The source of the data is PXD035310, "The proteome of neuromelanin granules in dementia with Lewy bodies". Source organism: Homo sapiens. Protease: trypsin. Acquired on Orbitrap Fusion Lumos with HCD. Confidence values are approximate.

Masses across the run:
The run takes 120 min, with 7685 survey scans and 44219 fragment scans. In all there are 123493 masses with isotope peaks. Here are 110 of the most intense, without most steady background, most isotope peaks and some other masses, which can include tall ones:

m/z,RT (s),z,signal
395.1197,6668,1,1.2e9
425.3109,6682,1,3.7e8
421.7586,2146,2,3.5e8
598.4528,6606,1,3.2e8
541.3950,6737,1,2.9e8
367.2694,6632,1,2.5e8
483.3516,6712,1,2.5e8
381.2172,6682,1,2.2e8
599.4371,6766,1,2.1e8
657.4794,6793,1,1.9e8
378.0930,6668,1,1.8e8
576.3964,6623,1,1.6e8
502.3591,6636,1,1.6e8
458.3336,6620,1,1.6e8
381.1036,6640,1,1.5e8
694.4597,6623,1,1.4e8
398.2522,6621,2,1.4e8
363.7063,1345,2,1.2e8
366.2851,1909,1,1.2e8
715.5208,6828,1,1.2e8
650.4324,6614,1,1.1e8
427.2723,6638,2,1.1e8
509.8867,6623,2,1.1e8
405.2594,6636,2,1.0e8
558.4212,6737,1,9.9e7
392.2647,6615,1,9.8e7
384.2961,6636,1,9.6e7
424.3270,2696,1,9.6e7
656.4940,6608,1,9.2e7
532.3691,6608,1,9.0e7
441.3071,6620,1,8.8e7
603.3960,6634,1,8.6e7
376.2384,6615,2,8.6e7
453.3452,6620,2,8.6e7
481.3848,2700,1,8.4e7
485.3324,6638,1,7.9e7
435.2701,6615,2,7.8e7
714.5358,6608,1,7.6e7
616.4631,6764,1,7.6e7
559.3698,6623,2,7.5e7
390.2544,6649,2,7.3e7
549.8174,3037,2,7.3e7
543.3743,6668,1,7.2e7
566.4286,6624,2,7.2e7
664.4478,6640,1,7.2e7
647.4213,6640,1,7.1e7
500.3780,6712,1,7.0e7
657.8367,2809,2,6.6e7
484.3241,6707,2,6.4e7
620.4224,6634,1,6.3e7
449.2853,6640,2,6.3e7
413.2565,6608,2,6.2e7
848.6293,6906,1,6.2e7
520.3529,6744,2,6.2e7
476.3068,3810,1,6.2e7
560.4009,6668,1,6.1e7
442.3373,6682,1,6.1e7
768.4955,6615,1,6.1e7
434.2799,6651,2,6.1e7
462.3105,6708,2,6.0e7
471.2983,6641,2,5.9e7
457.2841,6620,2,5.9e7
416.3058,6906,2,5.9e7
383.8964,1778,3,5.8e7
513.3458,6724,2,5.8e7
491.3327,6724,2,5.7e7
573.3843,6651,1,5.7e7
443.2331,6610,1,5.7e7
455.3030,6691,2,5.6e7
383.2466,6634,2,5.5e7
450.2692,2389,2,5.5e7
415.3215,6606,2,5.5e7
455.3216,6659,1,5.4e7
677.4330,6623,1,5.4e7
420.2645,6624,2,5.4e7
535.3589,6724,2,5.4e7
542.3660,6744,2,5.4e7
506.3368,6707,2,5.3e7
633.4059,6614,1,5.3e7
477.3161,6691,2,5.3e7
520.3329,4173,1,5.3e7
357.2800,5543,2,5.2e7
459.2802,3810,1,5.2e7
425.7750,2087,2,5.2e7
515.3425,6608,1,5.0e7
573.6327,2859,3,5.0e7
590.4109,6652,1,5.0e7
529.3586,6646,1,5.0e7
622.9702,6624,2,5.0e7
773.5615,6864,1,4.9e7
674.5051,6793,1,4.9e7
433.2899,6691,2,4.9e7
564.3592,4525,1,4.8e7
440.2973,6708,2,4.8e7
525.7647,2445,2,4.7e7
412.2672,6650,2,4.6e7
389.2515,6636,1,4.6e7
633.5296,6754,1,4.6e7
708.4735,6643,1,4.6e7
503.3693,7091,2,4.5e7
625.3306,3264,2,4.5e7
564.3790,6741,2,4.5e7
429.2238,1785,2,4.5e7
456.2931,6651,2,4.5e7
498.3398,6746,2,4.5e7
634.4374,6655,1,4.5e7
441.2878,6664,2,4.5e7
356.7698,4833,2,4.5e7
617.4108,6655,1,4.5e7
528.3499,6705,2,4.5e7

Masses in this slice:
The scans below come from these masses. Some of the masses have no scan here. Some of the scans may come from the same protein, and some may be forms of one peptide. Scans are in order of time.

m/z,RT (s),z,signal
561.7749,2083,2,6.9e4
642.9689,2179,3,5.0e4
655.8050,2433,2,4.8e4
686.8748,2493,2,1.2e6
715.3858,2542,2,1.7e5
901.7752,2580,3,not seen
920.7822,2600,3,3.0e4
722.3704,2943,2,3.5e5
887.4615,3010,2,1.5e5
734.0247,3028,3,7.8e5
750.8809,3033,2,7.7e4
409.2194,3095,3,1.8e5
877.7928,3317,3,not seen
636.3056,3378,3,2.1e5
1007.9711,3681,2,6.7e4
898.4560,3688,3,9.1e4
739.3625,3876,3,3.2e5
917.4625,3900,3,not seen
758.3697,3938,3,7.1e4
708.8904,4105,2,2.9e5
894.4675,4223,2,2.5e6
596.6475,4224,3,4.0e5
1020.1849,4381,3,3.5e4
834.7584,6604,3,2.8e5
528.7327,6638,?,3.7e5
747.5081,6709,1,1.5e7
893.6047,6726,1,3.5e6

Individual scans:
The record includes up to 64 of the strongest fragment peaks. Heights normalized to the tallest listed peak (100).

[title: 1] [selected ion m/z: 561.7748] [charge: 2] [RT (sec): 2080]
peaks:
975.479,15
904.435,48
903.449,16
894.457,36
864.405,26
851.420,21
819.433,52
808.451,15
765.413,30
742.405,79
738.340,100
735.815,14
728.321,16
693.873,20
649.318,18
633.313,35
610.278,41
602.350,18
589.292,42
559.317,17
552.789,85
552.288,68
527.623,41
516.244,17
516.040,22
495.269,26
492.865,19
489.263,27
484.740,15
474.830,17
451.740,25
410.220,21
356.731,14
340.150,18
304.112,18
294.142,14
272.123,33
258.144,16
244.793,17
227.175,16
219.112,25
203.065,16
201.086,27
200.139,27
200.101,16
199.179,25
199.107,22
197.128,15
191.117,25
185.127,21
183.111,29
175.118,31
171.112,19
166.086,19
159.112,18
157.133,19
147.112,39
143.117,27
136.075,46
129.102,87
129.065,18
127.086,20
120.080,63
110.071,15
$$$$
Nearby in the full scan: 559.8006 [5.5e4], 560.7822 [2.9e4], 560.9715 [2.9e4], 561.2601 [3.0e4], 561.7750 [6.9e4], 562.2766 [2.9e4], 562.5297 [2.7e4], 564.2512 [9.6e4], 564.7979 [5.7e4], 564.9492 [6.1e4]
Labelled peaks:
| m/z | ion |
|---|---|
| 120.080 | immonium F |
| 129.102 | y1-H2O |
| 147.112 | y1 |
| 201.086 | b2 |
| 272.123 | b3 |
| 610.278 | y5 |
| 738.340 | y7 |
| 851.420 | y8 |
| 975.479 | y10-H2O |
Candidate sequences: {"EAALGAGFSD[Carbamidomethyl]K": "65%"}
From: Trifunctional enzyme subunit beta, mitochondrial (HADHB, P55084), if the peptide is right

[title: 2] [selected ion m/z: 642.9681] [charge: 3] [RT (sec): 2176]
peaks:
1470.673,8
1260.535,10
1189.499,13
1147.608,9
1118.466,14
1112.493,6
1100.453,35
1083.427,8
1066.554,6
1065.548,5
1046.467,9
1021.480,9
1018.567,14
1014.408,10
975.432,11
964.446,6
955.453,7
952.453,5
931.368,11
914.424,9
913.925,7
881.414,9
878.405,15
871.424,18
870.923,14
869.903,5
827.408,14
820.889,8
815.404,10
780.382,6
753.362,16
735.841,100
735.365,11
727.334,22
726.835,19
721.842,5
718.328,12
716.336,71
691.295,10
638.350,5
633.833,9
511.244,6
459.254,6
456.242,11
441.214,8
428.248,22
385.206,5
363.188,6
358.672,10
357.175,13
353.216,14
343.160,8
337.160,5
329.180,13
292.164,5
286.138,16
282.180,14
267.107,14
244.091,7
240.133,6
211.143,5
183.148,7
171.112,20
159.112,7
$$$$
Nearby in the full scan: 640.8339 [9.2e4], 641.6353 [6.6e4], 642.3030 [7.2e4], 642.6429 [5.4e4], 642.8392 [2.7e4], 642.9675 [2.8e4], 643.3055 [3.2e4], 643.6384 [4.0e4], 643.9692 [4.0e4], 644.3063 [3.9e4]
Labelled peaks:
| m/z | ion |
|---|---|
| 337.160 | b3 |
| 358.672 | y7²⁺ |
| 385.206 | y4-NH3 |
| 441.214 | b8²⁺ |
| 459.254 | y5 |
| 716.336 | y7 |
| 753.362 | b7 |
| 815.404 | y8 |
| 881.414 | b8 |
| 952.453 | b9 |
| 975.432 | y9 |
| 1046.467 | y10 |
| 1112.493 | b10 |
Candidate sequences: {"AHQPYGVQAC[Carbamidomethyl]VPC[Carbamidomethyl]GPGTK": "90%"}
From: Endosome/lysosome-associated apoptosis and autophagy regulator 1 (ELAPOR1, Q6UXG2)

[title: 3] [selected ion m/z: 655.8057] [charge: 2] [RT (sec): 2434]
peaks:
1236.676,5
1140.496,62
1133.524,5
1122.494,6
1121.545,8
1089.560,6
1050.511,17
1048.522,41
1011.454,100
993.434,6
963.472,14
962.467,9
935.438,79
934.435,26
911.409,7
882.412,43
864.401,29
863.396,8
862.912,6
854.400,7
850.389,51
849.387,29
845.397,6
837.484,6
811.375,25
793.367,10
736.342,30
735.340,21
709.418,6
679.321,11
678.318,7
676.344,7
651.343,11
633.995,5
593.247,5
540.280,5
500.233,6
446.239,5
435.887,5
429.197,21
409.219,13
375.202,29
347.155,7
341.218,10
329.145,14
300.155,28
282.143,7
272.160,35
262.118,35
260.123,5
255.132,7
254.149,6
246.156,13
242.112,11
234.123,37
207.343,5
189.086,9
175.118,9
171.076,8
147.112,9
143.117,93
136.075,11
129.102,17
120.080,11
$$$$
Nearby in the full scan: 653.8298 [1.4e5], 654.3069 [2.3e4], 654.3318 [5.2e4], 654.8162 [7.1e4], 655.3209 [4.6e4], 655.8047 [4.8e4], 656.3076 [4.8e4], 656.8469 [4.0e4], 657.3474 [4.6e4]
Labelled peaks:
| m/z | ion |
|---|---|
| 136.075 | immonium Y |
| 143.117 | a1 |
| 175.118 | y1 |
| 246.156 | y2 |
| 272.160 | a2 |
| 282.143 | b2-H2O |
| 300.155 | b2 |
| 409.219 | y3 |
| 429.197 | b3 |
| 500.233 | b4 |
| 651.343 | y5 |
| 793.367 | y6-H2O |
| 811.375 | y6 |
| 864.401 | y7-H2O |
| 882.412 | y7 |
| 1011.454 | y8 |
| 1122.494 | y9-H2O |
| 1140.496 | y9 |
Candidate sequences: {"[Carbamidomethyl]-IEEAC[Carbamidomethyl]EIYAR": "80%"}
From: Alpha-soluble NSF attachment protein (NAPA, P54920), if the peptide is right

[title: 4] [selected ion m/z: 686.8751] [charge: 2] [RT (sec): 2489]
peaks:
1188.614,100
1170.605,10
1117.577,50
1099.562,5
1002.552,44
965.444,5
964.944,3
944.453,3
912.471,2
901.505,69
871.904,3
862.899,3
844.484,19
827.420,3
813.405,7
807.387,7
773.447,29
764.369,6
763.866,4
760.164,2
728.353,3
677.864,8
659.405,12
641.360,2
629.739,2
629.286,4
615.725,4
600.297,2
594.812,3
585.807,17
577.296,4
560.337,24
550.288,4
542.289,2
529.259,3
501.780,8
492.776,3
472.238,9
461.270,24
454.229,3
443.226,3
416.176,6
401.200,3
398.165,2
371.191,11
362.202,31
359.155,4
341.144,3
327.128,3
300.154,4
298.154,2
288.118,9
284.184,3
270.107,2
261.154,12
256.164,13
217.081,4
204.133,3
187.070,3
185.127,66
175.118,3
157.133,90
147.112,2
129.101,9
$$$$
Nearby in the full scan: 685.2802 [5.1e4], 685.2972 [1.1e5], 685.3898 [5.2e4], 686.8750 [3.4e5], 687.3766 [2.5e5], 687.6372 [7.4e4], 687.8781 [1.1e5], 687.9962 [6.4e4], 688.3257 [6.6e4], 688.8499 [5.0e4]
Labelled peaks:
| m/z | ion |
|---|---|
| 129.101 | y1-H2O |
| 147.112 | y1 |
| 157.133 | a2 |
| 185.127 | b2 |
| 187.070 | int AD |
| 204.133 | y2 |
| 217.081 | int DT |
| 256.164 | b3 |
| 261.154 | y3 |
| 270.107 | int ADT-H2O |
| 288.118 | int ADT |
| 300.154 | int IAD |
| 362.202 | y4 |
| 371.191 | b4 |
| 401.200 | int IADT |
| 454.229 | b5-H2O |
| 461.270 | y5 |
| 472.238 | b5 |
| 492.776 | y11-H2O²⁺ |
| 501.780 | y11²⁺ |
| 529.259 | b6 |
| 550.288 | y12-H2O²⁺ |
| 560.337 | y6 |
| 585.807 | y13-H2O²⁺ |
| 594.812 | y13²⁺ |
| 600.297 | b7 |
| 659.405 | y7 |
| 677.864 | precursor-H2O²⁺ |
| 773.447 | y8 |
| 813.405 | b9 |
| 844.484 | y9 |
| 901.505 | y10 |
| 912.471 | b10 |
| 1002.552 | y11 |
| 1099.562 | y12-H2O |
| 1117.577 | y12 |
| 1170.605 | y13-H2O |
| 1188.614 | y13 |
Candidate sequences: {"AIADTGANVVVTGGK": "99%"}
From: T-complex protein 1 subunit theta (CCT8, P50990)

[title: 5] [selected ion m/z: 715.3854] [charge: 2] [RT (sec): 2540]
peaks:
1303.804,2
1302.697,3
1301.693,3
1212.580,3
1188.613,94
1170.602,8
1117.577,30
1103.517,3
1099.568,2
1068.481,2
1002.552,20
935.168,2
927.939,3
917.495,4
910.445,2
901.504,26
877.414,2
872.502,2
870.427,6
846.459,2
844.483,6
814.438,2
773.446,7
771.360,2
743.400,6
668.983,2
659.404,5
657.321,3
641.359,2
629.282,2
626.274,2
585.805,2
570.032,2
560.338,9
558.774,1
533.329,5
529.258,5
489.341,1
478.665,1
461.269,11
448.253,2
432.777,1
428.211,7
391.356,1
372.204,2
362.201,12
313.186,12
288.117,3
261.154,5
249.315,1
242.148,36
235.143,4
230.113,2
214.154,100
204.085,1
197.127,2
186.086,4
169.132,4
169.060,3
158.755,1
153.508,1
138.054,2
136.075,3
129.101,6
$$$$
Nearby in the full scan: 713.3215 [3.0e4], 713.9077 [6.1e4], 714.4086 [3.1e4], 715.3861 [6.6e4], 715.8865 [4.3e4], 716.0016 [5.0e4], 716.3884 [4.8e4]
Against scan 4, the neutral mass is about 57.02 Da heavier. The peaks in common include that scan's y6, y7, y8, y9, y10, y11, y12 and y13. Shifted by that mass: that scan's b2 to 242.148, b3 to 313.186, b4 to 428.211, b5 to 529.258, b7 to 657.321.
Labelled peaks:
| m/z | ion |
|---|---|
| 129.101 | y1-H2O |
| 186.086 | int AN |
| 214.154 | a2 |
| 230.113 | int TGA |
| 242.148 | b2 |
| 261.154 | y3 |
| 288.117 | int ADT |
| 313.186 | b3 |
| 362.201 | y4 |
| 428.211 | b4 |
| 461.269 | y5 |
| 529.258 | b5 |
| 560.338 | y6 |
| 585.805 | y13-H2O²⁺ |
| 657.321 | b7 |
| 659.404 | y7 |
| 771.360 | b8 |
| 773.446 | y8 |
| 844.483 | y9 |
| 870.427 | b9 |
| 901.504 | y10 |
| 1002.552 | y11 |
| 1099.568 | y12-H2O |
| 1117.577 | y12 |
| 1170.602 | y13-H2O |
| 1188.613 | y13 |
| 1301.693 | y14 |
| 1302.697 | y14 isotope |
Candidate sequences: {"[Carbamidomethyl]-AIADTGANVVVTGGK": "80%"}
From: T-complex protein 1 subunit theta (CCT8, P50990), if the peptide is right

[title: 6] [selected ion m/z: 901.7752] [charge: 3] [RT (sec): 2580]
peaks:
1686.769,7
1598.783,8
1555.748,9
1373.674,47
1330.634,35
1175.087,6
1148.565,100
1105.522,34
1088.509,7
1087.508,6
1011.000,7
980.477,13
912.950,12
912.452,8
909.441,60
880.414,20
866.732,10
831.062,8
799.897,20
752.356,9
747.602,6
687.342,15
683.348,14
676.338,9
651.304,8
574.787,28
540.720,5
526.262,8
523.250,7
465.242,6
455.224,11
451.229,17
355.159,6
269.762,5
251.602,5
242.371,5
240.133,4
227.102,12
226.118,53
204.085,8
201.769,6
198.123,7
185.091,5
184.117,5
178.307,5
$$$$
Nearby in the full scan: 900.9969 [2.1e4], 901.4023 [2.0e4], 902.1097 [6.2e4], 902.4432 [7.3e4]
Labelled peaks:
| m/z | ion |
|---|---|
| 198.123 | a3 |
| 226.118 | b3 |
| 227.102 | int PE |
| 240.133 | int PAA |
| 355.159 | b4 |
| 451.229 | int QPQP |
| 455.224 | y8²⁺ |
| 465.242 | int PQPAA |
| 523.250 | b6 |
| 526.262 | y10²⁺ |
| 574.787 | y11²⁺ |
| 651.304 | b7 |
| 676.338 | int PQPQPQ |
| 683.348 | y6 |
| 687.342 | y13²⁺ |
| 752.356 | b8 |
| 799.897 | y15²⁺ |
| 880.414 | b9 |
| 909.441 | y8 |
| 912.452 | y17²⁺ |
| 912.950 | y17²⁺ isotope |
| 980.477 | y9 |
| 1087.508 | b11-H2O |
| 1088.509 | b11-H2O isotope |
| 1105.522 | b11 |
| 1148.565 | y11 |
| 1175.087 | y22²⁺ |
| 1330.634 | b13 |
| 1373.674 | y13 |
| 1555.748 | b15 |
| 1598.783 | y15 |
Candidate sequences: {"GAPEPAQTQPQPQPQPAAPEGPEQPR": "99%"}
From: Protein MMP24OS (MMP24OS, A0A0U1RRL7)

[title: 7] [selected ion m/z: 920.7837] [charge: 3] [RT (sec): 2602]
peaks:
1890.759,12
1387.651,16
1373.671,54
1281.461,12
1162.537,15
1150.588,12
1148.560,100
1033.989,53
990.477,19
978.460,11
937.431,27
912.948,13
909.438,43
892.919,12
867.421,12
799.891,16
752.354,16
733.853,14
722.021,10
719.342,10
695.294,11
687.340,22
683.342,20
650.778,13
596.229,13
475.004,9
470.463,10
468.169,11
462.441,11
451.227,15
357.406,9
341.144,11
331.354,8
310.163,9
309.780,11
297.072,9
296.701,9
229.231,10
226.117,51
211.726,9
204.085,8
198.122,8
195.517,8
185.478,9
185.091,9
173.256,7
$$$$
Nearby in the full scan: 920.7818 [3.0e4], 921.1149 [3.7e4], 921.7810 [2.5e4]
Labelled peaks:
| m/z | ion |
|---|---|
| 451.227 | int QPQP |
| 683.342 | y6 |
| 687.340 | y13²⁺ |
| 799.891 | y15²⁺ |
| 909.438 | y8 |
| 937.431 | b9 |
| 1148.560 | y11 |
| 1162.537 | b11 |
| 1373.671 | y13 |
| 1387.651 | b13 |
Candidate sequences: {"[Carbamidomethyl]-GAPEPAQTQPQPQPQPAAPEGPEQPR": "20%", "GAPE[Carbamidomethyl]PAQTQPQPQPQPAAPEGPEQPR": "15%"}
From: Protein MMP24OS (MMP24OS, A0A0U1RRL7), if the peptide is right

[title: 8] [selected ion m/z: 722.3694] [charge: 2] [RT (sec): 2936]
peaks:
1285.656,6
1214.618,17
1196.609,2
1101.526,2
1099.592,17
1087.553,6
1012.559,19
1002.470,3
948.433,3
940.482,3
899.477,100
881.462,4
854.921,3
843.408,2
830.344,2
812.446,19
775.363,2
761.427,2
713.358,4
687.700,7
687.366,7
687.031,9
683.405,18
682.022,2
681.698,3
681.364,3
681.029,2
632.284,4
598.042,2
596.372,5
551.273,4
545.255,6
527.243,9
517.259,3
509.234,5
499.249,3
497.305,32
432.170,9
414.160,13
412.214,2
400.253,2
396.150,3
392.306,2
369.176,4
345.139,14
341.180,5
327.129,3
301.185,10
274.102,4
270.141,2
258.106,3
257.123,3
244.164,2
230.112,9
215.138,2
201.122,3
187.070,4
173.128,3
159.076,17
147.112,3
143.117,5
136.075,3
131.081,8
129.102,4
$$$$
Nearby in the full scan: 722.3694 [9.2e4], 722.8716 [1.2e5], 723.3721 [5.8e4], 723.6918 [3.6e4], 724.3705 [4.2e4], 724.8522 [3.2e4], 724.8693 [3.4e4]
Labelled peaks:
| m/z | ion |
|---|---|
| 129.102 | y1-H2O |
| 131.081 | a2 |
| 147.112 | y1 |
| 159.076 | b2 |
| 173.128 | int SI-CO |
| 187.070 | int AD |
| 201.122 | int SI |
| 230.112 | b3 |
| 244.164 | y2 |
| 258.106 | int AAD |
| 274.102 | int ADS |
| 301.185 | y3 |
| 327.129 | b4-H2O |
| 345.139 | b4 |
| 400.253 | y4 |
| 414.160 | b5-H2O |
| 432.170 | b5 |
| 497.305 | y5 |
| 517.259 | a6 |
| 527.243 | b6-H2O |
| 545.255 | b6 |
| 596.372 | y6 |
| 632.284 | b7 |
| 683.405 | y7 |
| 713.358 | precursor-H2O²⁺ |
| 812.446 | y8 |
| 830.344 | b9-H2O |
| 881.462 | y9-H2O |
| 899.477 | y9 |
| 1012.559 | y10 |
| 1099.592 | y11 |
| 1196.609 | y12-H2O |
| 1214.618 | y12 |
| 1285.656 | y13 |
Candidate sequences: {"SAADSISESVPVGPK": "99%"}
From: Ubiquitin carboxyl-terminal hydrolase 5 (USP5, P45974)

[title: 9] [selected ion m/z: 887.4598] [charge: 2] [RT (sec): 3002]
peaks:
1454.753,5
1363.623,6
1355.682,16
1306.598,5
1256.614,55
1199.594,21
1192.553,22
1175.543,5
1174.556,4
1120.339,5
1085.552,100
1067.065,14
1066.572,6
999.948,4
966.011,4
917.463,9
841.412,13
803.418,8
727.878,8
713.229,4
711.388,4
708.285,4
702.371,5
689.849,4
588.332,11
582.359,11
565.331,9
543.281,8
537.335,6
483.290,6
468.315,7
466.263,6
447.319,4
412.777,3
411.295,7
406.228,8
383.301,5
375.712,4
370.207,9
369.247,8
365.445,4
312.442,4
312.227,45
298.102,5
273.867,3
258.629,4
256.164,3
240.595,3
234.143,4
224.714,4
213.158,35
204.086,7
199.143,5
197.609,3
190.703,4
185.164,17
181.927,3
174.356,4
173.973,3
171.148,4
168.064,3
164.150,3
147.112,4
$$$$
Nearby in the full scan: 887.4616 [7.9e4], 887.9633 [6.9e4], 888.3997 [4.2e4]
Labelled peaks:
| m/z | ion |
|---|---|
| 147.112 | y1 |
| 185.164 | a2 |
| 213.158 | b2 |
| 234.143 | y2 |
| 256.164 | int VVG |
| 312.227 | b3 |
| 369.247 | int IVVG |
| 370.207 | int VVGN |
| 383.301 | a4 |
| 406.228 | y4 |
| 411.295 | b4 |
| 468.315 | b5 |
| 565.331 | b6-NH3 |
| 582.359 | b6 |
| 1174.556 | y11-H2O |
| 1192.553 | y11 |
| 1306.598 | y12 |
| 1363.623 | y13 |
Candidate sequences: {"VIVVGNP[Oxidation]ANTNC[Carbamidomethyl]LTASK": "70%"}
From: Malate dehydrogenase, cytoplasmic (MDH1, P40925), if the peptide is right

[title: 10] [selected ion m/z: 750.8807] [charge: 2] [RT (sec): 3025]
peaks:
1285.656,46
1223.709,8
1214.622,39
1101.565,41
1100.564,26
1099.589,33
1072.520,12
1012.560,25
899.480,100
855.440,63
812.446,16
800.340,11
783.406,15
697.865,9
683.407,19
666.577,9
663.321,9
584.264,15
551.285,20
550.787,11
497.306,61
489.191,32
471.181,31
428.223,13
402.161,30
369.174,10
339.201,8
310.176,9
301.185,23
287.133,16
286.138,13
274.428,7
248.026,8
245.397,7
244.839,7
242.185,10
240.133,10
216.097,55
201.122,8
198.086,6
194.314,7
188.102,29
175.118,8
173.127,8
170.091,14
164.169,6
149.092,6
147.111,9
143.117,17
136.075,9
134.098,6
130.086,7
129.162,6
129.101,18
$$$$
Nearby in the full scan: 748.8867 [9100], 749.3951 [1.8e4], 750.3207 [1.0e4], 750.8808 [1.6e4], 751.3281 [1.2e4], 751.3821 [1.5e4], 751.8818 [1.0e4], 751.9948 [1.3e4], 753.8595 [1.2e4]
Relative to scan 8, the neutral mass is about 57.02 Da heavier. Recurring here: that scan's y5, y7, y8, y9, y10, y11, y12 and y13. Shifted by that mass: that scan's b2 to 216.097, b3 to 287.133, b4 to 402.161, b5 to 489.191.
Labelled peaks:
| m/z | ion |
|---|---|
| 129.101 | y1-H2O |
| 130.086 | y1-NH3 |
| 147.111 | y1 |
| 173.127 | int SI-CO |
| 188.102 | a2 |
| 198.086 | b2-H2O |
| 201.122 | int SI |
| 216.097 | b2 |
| 287.133 | b3 |
| 301.185 | y3 |
| 402.161 | b4 |
| 471.181 | b5-H2O |
| 489.191 | b5 |
| 497.306 | y5 |
| 584.264 | b6-H2O |
| 683.407 | y7 |
| 800.340 | b8-H2O |
| 812.446 | y8 |
| 899.480 | y9 |
| 1012.560 | y10 |
| 1099.589 | y11 |
| 1214.622 | y12 |
| 1285.656 | y13 |
Candidate sequences: {"[Carbamidomethyl]-SAADSISESVPVGPK": "60%"}
From: Ubiquitin carboxyl-terminal hydrolase 5 (USP5, P45974), if the peptide is right

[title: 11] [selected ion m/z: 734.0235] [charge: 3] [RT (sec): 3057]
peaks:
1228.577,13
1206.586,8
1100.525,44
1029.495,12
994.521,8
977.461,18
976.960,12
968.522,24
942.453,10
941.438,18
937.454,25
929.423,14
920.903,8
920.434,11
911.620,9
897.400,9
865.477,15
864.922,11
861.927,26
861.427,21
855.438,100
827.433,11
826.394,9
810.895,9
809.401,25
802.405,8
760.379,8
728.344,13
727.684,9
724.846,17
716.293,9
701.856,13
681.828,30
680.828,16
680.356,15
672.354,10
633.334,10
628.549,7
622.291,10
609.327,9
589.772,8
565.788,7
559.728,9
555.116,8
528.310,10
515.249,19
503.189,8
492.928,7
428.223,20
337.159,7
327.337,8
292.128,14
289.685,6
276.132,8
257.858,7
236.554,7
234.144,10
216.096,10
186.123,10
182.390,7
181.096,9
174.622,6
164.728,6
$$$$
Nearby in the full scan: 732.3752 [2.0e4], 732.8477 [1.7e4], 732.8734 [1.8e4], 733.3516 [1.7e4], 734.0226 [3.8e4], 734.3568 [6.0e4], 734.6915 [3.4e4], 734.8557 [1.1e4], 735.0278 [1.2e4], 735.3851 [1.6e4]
Labelled peaks:
| m/z | ion |
|---|---|
| 186.123 | b1 |
| 234.144 | y2 |
| 292.128 | int GAY |
| 515.249 | b9²⁺ |
| 528.310 | b4 |
| 609.327 | y5 |
| 680.356 | y6 |
| 728.344 | precursor-NH3³⁺ |
| 809.401 | y7 |
| 826.394 | b7-H2O |
| 920.434 | y8-NH3 |
| 937.454 | y8 |
| 1029.495 | b9 |
| 1100.525 | b10 |
| 1228.577 | y11 |
Candidate sequences: {"[Carbamidomethyl]-KQTIDNSQGAYQEAFDISK": "80%", "K[Carbamidomethyl]QTIDNSQGAYQEAFDISK": "10%"}
From: 14-3-3 protein theta (YWHAQ, P27348)

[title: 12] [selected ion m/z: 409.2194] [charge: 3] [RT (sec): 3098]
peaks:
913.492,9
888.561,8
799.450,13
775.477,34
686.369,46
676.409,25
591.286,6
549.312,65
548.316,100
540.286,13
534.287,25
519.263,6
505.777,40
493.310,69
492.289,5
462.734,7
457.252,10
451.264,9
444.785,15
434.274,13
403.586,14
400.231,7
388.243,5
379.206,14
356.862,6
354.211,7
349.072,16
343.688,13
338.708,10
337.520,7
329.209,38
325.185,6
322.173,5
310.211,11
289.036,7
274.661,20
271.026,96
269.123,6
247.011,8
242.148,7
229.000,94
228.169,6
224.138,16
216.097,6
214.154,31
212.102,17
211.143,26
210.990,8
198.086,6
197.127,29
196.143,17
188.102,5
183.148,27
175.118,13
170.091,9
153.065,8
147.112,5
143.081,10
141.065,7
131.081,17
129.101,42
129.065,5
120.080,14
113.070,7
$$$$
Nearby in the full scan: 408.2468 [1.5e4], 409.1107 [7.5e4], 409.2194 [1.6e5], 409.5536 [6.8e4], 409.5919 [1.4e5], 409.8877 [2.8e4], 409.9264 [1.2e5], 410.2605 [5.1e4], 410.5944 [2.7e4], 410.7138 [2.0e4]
Labelled peaks:
| m/z | ion |
|---|---|
| 120.080 | immonium F |
| 131.081 | a1 |
| 175.118 | y1 |
| 188.102 | a2 |
| 198.086 | b2-H2O |
| 216.097 | b2 |
| 269.123 | int GPN |
| 325.185 | int PNL |
| 337.520 | y9³⁺ |
| 343.688 | y6²⁺ |
| 379.206 | y3 |
| 400.231 | y7²⁺ |
| 457.252 | y8²⁺ |
| 492.289 | y4 |
| 505.777 | y9²⁺ |
| 519.263 | int PNLHG |
| 534.287 | y10²⁺ |
| 549.312 | y5 |
| 686.369 | y6 |
| 799.450 | y7 |
| 913.492 | y8 |
Candidate sequences: {"[Carbamidomethyl]-TGPNLHGLFGR": "80%"}
From: Cytochrome c (CYCS, P99999), if the peptide is right

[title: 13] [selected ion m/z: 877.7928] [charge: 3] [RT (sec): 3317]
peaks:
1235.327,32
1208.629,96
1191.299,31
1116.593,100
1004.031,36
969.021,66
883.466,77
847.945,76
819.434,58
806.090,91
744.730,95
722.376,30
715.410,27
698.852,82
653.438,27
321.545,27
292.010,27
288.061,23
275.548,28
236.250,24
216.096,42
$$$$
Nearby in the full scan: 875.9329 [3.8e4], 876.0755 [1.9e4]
Labelled peaks:
| m/z | ion |
|---|---|
| 216.096 | b2 |
| 806.090 | y25³⁺ |
| 819.434 | y16²⁺ |
| 847.945 | y17²⁺ |
| 883.466 | y18²⁺ |
| 1004.031 | y21²⁺ |
| 1116.593 | y23²⁺ |
| 1208.629 | y25²⁺ |
Candidate sequences: {"SQPSPQAGLAGPGPAGYSTARPTIPPR": "60%"}
From: Synaptojanin-1 (SYNJ1, O43426), if the peptide is right

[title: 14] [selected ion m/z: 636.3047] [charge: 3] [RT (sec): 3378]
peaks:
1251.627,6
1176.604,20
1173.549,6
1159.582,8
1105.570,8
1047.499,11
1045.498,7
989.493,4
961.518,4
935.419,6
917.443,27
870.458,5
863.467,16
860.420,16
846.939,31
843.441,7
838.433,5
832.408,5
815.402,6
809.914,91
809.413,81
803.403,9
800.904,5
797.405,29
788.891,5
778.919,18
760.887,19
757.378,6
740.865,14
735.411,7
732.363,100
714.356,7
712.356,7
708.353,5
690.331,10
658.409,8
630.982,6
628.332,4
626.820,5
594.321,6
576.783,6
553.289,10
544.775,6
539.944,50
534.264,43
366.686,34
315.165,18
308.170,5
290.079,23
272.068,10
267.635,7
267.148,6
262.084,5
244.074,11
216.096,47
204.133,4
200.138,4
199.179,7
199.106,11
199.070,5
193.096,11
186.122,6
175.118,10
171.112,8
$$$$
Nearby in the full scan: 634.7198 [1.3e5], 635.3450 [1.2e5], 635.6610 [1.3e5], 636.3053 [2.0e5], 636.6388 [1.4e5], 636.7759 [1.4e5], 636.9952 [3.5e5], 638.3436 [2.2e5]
Labelled peaks:
| m/z | ion |
|---|---|
| 186.122 | y2-H2O |
| 204.133 | y2 |
| 262.084 | a2 |
| 272.068 | b2-H2O |
| 290.079 | b2 |
| 539.944 | y14³⁺ |
| 594.321 | y5 |
| 712.356 | y12²⁺ |
| 714.356 | y6-NH3 |
| 760.887 | y13²⁺ |
| 800.904 | y14-NH3²⁺ |
| 809.413 | y14²⁺ |
| 809.914 | y14²⁺ isotope |
Candidate sequences: {"EC[Carbamidomethyl]PPDTYLSIHQVYGK": "90%"}
From: Endosome/lysosome-associated apoptosis and autophagy regulator family member 2 (ELAPOR2, A8MWY0)

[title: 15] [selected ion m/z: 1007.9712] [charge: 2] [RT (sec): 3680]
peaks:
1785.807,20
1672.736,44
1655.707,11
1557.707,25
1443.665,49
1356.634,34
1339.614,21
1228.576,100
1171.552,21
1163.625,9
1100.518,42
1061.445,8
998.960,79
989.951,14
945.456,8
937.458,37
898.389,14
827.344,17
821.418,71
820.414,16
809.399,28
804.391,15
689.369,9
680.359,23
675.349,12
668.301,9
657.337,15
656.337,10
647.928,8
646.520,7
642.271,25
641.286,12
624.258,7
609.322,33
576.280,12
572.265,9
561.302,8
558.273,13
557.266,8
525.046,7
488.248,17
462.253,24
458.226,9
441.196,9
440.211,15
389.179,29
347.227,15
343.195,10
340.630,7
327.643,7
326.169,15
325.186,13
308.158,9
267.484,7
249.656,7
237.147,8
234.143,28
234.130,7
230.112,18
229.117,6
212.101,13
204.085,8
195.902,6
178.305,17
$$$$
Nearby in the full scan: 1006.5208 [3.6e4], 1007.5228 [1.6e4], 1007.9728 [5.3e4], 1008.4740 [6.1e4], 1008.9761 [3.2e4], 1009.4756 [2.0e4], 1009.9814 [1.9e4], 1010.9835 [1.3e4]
Labelled peaks:
| m/z | ion |
|---|---|
| 212.101 | b2-H2O |
| 229.117 | int ID |
| 230.112 | b2 |
| 234.143 | y2 |
| 325.186 | b3-H2O |
| 326.169 | b3-NH3 |
| 343.195 | b3 |
| 347.227 | y3 |
| 440.211 | b4-H2O |
| 441.196 | b4-NH3 |
| 458.226 | b4 |
| 462.253 | y4 |
| 572.265 | b5 |
| 609.322 | y5 |
| 641.286 | b6-H2O |
| 642.271 | b6-NH3 |
| 680.359 | y6 |
| 809.399 | y7 |
| 827.344 | b8-NH3 |
| 898.389 | b9-NH3 |
| 937.458 | y8 |
| 998.960 | precursor-H2O²⁺ |
| 1061.445 | b10-NH3 |
| 1100.518 | y9 |
| 1171.552 | y10 |
| 1228.576 | y11 |
| 1339.614 | y12-NH3 |
| 1356.634 | y12 |
| 1443.665 | y13 |
| 1557.707 | y14 |
| 1655.707 | y15-NH3 |
| 1672.736 | y15 |
| 1785.807 | y16 |
Candidate sequences: {"QTIDNSQGAYQEAFDISK": "99%"}
From: 14-3-3 protein theta (YWHAQ, P27348)

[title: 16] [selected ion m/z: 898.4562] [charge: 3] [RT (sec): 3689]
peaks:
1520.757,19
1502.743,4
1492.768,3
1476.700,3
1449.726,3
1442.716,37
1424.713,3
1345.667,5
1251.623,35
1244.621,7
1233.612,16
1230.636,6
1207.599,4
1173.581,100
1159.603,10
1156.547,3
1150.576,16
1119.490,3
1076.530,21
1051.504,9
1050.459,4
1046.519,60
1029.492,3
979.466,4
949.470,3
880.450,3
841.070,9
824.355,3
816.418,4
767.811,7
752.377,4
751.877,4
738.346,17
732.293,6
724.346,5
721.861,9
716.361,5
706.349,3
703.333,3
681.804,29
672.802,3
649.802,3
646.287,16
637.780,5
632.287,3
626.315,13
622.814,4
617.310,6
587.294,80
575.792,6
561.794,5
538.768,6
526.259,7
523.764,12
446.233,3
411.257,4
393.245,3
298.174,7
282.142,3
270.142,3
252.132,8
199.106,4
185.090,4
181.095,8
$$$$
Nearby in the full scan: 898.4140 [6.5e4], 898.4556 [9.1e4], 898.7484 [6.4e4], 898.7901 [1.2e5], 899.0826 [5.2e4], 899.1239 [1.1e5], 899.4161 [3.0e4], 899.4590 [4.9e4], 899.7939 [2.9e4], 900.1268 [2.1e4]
Labelled peaks:
| m/z | ion |
|---|---|
| 181.095 | int TP-H2O |
| 185.090 | b2 |
| 199.106 | int TP |
| 252.132 | int PTA-H2O |
| 270.142 | int PTA |
| 298.174 | b3 |
| 393.245 | b4-H2O |
| 411.257 | b4 |
| 446.233 | y4 |
| 526.259 | b11²⁺ |
| 538.768 | y9²⁺ |
| 575.792 | b12²⁺ |
| 587.294 | y10²⁺ |
| 617.310 | b13-H2O²⁺ |
| 622.814 | y11²⁺ |
| 626.315 | b13²⁺ |
| 703.333 | y6 |
| 716.361 | b15-H2O²⁺ |
| 721.861 | y13²⁺ |
| 751.877 | b16-H2O²⁺ |
| 752.377 | b16-NH3²⁺ |
| 816.418 | y7 |
| 880.450 | b9 |
| 1051.504 | b11 |
| 1076.530 | y9 |
| 1150.576 | b12 |
| 1156.547 | y10-NH3 |
| 1173.581 | y10 |
| 1233.612 | b13-H2O |
| 1244.621 | y11 |
| 1251.623 | b13 |
| 1345.667 | y12 |
| 1424.713 | y13-H2O |
| 1442.716 | y13 |
| 1449.726 | b15 |
| 1492.768 | a16 |
| 1502.743 | b16-H2O |
| 1520.757 | b16 |
Candidate sequences: {"SPLLSASHSGNVTPTAPPYLQESSPR": "99%"}
From: Type 2 phosphatidylinositol 4,5-bisphosphate 4-phosphatase (PIP4P2, Q8N4L2)

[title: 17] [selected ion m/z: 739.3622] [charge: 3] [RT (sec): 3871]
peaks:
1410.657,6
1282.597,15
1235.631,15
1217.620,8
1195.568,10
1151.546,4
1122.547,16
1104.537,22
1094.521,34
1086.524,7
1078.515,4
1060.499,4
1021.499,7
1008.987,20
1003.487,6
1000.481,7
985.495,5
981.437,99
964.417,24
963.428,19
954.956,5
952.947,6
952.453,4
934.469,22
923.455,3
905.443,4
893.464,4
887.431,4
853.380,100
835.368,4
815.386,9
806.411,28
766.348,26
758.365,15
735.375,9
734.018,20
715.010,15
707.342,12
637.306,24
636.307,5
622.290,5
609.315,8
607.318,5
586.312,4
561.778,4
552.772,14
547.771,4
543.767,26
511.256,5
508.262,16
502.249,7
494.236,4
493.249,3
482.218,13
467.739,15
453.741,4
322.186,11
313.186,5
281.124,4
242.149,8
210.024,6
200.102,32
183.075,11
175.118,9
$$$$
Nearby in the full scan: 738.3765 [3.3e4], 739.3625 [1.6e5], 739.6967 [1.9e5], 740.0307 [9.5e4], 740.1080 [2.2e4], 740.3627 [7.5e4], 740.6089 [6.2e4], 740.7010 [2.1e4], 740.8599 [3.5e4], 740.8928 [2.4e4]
Labelled peaks:
| m/z | ion |
|---|---|
| 175.118 | y1 |
| 183.075 | b2-NH3 |
| 200.102 | b2 |
| 242.149 | int QL |
| 313.186 | b3 |
| 322.186 | y2 |
| 467.739 | b9²⁺ |
| 482.218 | b5-NH3 |
| 502.249 | b10-H2O²⁺ |
| 508.262 | y3 |
| 511.256 | b10²⁺ |
| 552.772 | b11-H2O²⁺ |
| 561.778 | b11²⁺ |
| 609.315 | b12-H2O²⁺ |
| 636.307 | b6 |
| 637.306 | y4 |
| 707.342 | b7 |
| 766.348 | y5 |
| 806.411 | b8 |
| 835.368 | y6-H2O |
| 853.380 | y6 |
| 934.469 | b9 |
| 952.453 | y16²⁺ |
| 952.947 | y16²⁺ isotope |
| 963.428 | y7-H2O |
| 964.417 | y7-NH3 |
| 981.437 | y7 |
| 1000.481 | y17-NH3²⁺ |
| 1003.487 | b10-H2O |
| 1008.987 | y17²⁺ |
| 1021.499 | b10 |
| 1094.521 | y8 |
| 1104.537 | b11-H2O |
| 1122.547 | b11 |
| 1195.568 | y9 |
| 1217.620 | b12-H2O |
| 1235.631 | b12 |
| 1282.597 | y10 |
| 1410.657 | y11 |
Candidate sequences: {"AQLEGHAVQSTLQSEEWFR": "99%"}
From: Neurofilament heavy polypeptide (NEFH, P12036)

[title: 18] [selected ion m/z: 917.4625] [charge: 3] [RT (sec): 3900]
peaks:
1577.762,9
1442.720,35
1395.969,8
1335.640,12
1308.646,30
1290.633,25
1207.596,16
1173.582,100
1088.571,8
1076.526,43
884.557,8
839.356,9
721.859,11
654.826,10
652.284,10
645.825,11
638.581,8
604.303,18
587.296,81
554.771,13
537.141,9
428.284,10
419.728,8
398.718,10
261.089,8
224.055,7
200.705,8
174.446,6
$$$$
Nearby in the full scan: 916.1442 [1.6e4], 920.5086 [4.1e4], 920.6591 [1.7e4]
Labelled peaks: none made
Candidate sequences: not identified

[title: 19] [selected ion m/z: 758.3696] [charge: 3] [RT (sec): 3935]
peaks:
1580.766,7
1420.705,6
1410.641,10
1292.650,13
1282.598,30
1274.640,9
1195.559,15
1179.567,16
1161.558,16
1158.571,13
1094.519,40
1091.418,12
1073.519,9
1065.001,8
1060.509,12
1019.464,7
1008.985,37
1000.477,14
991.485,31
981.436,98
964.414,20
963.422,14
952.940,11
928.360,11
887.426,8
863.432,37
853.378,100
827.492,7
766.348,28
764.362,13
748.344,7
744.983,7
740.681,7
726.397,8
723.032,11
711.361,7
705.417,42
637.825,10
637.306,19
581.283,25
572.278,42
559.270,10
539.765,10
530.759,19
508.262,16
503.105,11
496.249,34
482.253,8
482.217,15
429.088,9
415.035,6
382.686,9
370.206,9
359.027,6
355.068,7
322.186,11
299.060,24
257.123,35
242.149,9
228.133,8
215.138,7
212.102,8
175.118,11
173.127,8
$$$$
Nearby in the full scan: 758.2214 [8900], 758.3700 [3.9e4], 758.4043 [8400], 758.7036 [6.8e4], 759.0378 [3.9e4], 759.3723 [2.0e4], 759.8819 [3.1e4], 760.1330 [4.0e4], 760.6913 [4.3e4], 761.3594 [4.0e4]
Labelled peaks:
| m/z | ion |
|---|---|
| 175.118 | y1 |
| 215.138 | int TL |
| 228.133 | int VQ |
| 242.149 | int QL |
| 257.123 | b2 |
| 322.186 | y2 |
| 370.206 | b3 |
| 382.686 | b7²⁺ |
| 482.217 | b4-NH3 |
| 496.249 | b9²⁺ |
| 508.262 | y3 |
| 530.759 | b10-H2O²⁺ |
| 539.765 | b10²⁺ |
| 581.283 | b11-H2O²⁺ |
| 637.306 | y4 |
| 637.825 | b12-H2O²⁺ |
| 748.344 | y5-H2O |
| 764.362 | b7 |
| 766.348 | y5 |
| 853.378 | y6 |
| 863.432 | b8 |
| 963.422 | y7-H2O |
| 964.414 | y7-NH3 |
| 981.436 | y7 |
| 991.485 | b9 |
| 1000.477 | y17-NH3²⁺ |
| 1008.985 | y17²⁺ |
| 1060.509 | b10-H2O |
| 1094.519 | y8 |
| 1161.558 | b11-H2O |
| 1179.567 | b11 |
| 1195.559 | y9 |
| 1274.640 | b12-H2O |
| 1282.598 | y10 |
| 1292.650 | b12 |
| 1420.705 | b13 |
| 1580.766 | y13 |
Candidate sequences: {"[Carbamidomethyl]-AQLEGHAVQSTLQSEEWFR": "30%"}
From: Neurofilament heavy polypeptide (NEFH, P12036), if the peptide is right

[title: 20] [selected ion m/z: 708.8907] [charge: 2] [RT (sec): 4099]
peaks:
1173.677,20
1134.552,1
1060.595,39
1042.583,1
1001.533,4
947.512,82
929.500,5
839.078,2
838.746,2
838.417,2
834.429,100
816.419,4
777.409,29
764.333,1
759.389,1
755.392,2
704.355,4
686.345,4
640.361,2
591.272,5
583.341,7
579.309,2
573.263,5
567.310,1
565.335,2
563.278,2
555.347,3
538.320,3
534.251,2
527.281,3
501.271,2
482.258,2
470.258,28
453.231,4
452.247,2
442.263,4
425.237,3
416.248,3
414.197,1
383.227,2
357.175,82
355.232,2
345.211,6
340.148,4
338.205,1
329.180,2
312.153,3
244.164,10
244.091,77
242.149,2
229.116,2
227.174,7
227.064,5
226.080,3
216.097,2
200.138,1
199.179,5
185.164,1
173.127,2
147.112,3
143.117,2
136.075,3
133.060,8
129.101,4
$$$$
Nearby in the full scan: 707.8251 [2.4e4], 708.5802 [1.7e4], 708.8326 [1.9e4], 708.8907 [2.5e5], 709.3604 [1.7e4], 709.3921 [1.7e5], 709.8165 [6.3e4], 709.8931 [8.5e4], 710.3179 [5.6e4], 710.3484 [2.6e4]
Labelled peaks:
| m/z | ion |
|---|---|
| 129.101 | y1-H2O |
| 136.075 | immonium Y |
| 147.112 | y1 |
| 199.179 | int LL-CO |
| 216.097 | a2 |
| 226.080 | b2-H2O |
| 227.064 | b2-NH3 |
| 227.174 | int LL |
| 242.149 | int QL |
| 244.091 | b2 |
| 244.164 | y2 |
| 329.180 | a3 |
| 340.148 | b3-NH3 |
| 345.211 | y3 |
| 355.232 | int QLL |
| 357.175 | b3 |
| 416.248 | y4 |
| 442.263 | a4 |
| 452.247 | b4-H2O |
| 453.231 | b4-NH3 |
| 470.258 | b4 |
| 534.251 | int PTYAT |
| 555.347 | a5 |
| 565.335 | b5-H2O |
| 579.309 | y5 |
| 583.341 | b5 |
| 640.361 | b6 |
| 777.409 | y7 |
| 816.419 | y8-H2O |
| 834.429 | y8 |
| 929.500 | y9-H2O |
| 947.512 | y9 |
| 1042.583 | y10-H2O |
| 1060.595 | y10 |
| 1173.677 | y11 |
Candidate sequences: {"DQLLLGPTYATPK": "99%"}
From: Trifunctional enzyme subunit beta, mitochondrial (HADHB, P55084)

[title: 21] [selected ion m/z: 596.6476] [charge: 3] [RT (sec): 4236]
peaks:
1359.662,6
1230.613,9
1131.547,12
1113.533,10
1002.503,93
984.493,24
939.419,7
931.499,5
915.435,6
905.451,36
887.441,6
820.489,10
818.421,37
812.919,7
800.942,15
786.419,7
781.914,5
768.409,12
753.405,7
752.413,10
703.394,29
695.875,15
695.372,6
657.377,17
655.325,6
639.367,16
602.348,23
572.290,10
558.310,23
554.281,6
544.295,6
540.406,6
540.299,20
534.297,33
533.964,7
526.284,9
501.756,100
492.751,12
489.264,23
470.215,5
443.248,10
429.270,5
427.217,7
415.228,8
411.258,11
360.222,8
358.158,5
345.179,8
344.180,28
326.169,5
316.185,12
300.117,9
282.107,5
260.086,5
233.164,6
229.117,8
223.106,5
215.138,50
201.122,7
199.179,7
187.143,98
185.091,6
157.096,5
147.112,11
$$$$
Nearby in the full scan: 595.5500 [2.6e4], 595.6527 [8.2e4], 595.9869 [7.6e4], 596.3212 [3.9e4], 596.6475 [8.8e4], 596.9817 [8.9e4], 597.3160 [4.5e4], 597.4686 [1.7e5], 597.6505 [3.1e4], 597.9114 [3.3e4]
Labelled peaks:
| m/z | ion |
|---|---|
| 147.112 | y1 |
| 157.096 | int PS-CO |
| 185.091 | int PS |
| 187.143 | a2 |
| 201.122 | int EV-CO |
| 215.138 | b2 |
| 229.117 | int EV |
| 282.107 | int PSD-H2O |
| 300.117 | int PSD |
| 316.185 | b3 |
| 326.169 | int VEP |
| 344.180 | int TLE |
| 358.158 | int EVE |
| 360.222 | y3 |
| 411.258 | b4-H2O |
| 429.270 | b4 |
| 443.248 | int TLEV |
| 489.264 | y4 |
| 492.751 | y9-H2O²⁺ |
| 501.756 | y9²⁺ |
| 540.299 | b5-H2O |
| 558.310 | b5 |
| 602.348 | y5 |
| 639.367 | b6-H2O |
| 657.377 | b6 |
| 703.394 | y6 |
| 768.409 | b7-H2O |
| 786.419 | b7 |
| 818.421 | y7 |
| 887.441 | y8-H2O |
| 905.451 | y8 |
| 984.493 | y9-H2O |
| 1002.503 | y9 |
| 1113.533 | y10-H2O |
| 1131.547 | y10 |
| 1230.613 | y11 |
| 1359.662 | y12 |
Candidate sequences: {"TITLEVEPSDTIENVK": "99%"}
From: Ubiquitin-ribosomal protein eS31 fusion protein (RPS27A, P62979) (or a close relative)

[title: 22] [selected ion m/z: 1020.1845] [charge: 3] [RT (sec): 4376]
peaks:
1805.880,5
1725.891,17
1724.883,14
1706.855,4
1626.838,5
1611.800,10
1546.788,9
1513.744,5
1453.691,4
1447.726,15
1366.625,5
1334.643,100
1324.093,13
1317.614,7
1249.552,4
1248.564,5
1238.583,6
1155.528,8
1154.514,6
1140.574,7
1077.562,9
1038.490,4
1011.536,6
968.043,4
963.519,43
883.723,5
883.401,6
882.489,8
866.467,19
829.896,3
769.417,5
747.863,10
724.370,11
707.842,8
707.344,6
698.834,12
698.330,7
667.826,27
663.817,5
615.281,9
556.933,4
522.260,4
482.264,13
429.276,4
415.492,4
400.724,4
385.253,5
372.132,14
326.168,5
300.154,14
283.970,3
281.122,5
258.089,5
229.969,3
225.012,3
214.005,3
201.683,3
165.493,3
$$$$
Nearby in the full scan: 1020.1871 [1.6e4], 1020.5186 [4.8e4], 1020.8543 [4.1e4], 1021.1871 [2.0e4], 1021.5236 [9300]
Labelled peaks:
| m/z | ion |
|---|---|
| 258.089 | int PC[Carbamidomethyl] |
| 326.168 | int PVE |
| 372.132 | int PC[Carbamidomethyl]N |
| 385.253 | y3 |
| 482.264 | y9²⁺ |
| 663.817 | b12²⁺ |
| 667.826 | y12²⁺ |
| 698.330 | b13-H2O²⁺ |
| 698.834 | b13-H2O²⁺ isotope |
| 724.370 | y13²⁺ |
| 747.863 | b14-H2O²⁺ |
| 769.417 | y7 |
| 866.467 | y8 |
| 882.489 | b8 |
| 963.519 | y9 |
| 1011.536 | b9 |
| 1077.562 | y10 |
| 1140.574 | b10 |
| 1317.614 | y12-NH3 |
| 1334.643 | y12 |
| 1447.726 | y13 |
| 1546.788 | y14 |
| 1611.800 | b15 |
| 1724.883 | b16 |
| 1725.891 | b16 isotope |
Candidate sequences: {"ETVKPVEVEEGESVVLPC[Carbamidomethyl]NPPPSAEPLR": "90%"}
From: Neural cell adhesion molecule L1 (L1CAM, P32004)

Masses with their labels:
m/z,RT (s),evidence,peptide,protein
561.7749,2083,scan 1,EAALGAGFSD[Carbamidomethyl]K (uncertain),"HADHB, if the peptide is right"
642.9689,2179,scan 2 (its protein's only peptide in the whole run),AHQPYGVQAC[Carbamidomethyl]VPC[Carbamidomethyl]GPGTK,ELAPOR1 (rests on one peptide)
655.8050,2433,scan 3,[Carbamidomethyl]-IEEAC[Carbamidomethyl]EIYAR (uncertain),"NAPA, if the peptide is right"
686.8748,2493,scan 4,AIADTGANVVVTGGK,CCT8
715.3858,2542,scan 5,[Carbamidomethyl]-AIADTGANVVVTGGK (uncertain),"CCT8, if the peptide is right"
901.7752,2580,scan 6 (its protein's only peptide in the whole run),GAPEPAQTQPQPQPQPAAPEGPEQPR,MMP24OS (rests on one peptide)
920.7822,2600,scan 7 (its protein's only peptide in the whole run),[Carbamidomethyl]-GAPEPAQTQPQPQPQPAAPEGPEQPR (only a guess),"MMP24OS, if the peptide is right (rests on one peptide)"
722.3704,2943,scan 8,SAADSISESVPVGPK,USP5
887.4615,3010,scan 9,VIVVGNP[Oxidation]ANTNC[Carbamidomethyl]LTASK (uncertain),"MDH1, if the peptide is right"
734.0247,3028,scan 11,[Carbamidomethyl]-KQTIDNSQGAYQEAFDISK (site uncertain),YWHAQ
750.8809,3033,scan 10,[Carbamidomethyl]-SAADSISESVPVGPK (uncertain),"USP5, if the peptide is right"
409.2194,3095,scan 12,[Carbamidomethyl]-TGPNLHGLFGR (uncertain),"CYCS, if the peptide is right"
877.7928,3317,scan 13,SQPSPQAGLAGPGPAGYSTARPTIPPR (uncertain),"SYNJ1, if the peptide is right"
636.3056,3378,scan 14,EC[Carbamidomethyl]PPDTYLSIHQVYGK,ELAPOR2
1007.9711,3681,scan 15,QTIDNSQGAYQEAFDISK,YWHAQ
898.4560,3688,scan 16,SPLLSASHSGNVTPTAPPYLQESSPR,PIP4P2
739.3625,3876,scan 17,AQLEGHAVQSTLQSEEWFR,NEFH
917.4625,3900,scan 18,unlabelled,-
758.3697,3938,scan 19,[Carbamidomethyl]-AQLEGHAVQSTLQSEEWFR (only a guess),"NEFH, if the peptide is right"
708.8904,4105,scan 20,DQLLLGPTYATPK,HADHB
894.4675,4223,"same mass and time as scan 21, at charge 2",TITLEVEPSDTIENVK,RPS27A (or a close relative)
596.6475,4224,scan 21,TITLEVEPSDTIENVK,RPS27A (or a close relative)
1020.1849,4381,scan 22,ETVKPVEVEEGESVVLPC[Carbamidomethyl]NPPPSAEPLR,L1CAM
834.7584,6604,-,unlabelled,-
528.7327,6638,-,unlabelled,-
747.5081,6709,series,"likely an ethoxylated polymer, in a series with steps of C2H4O",-
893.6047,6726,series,"likely an ethoxylated polymer, in a series with steps of C2H4O",-

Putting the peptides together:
- Scans 11 and 15: 2 peptides of 14-3-3 protein theta (YWHAQ, P27348). These scans cover residues 139-157 of its 245 residues.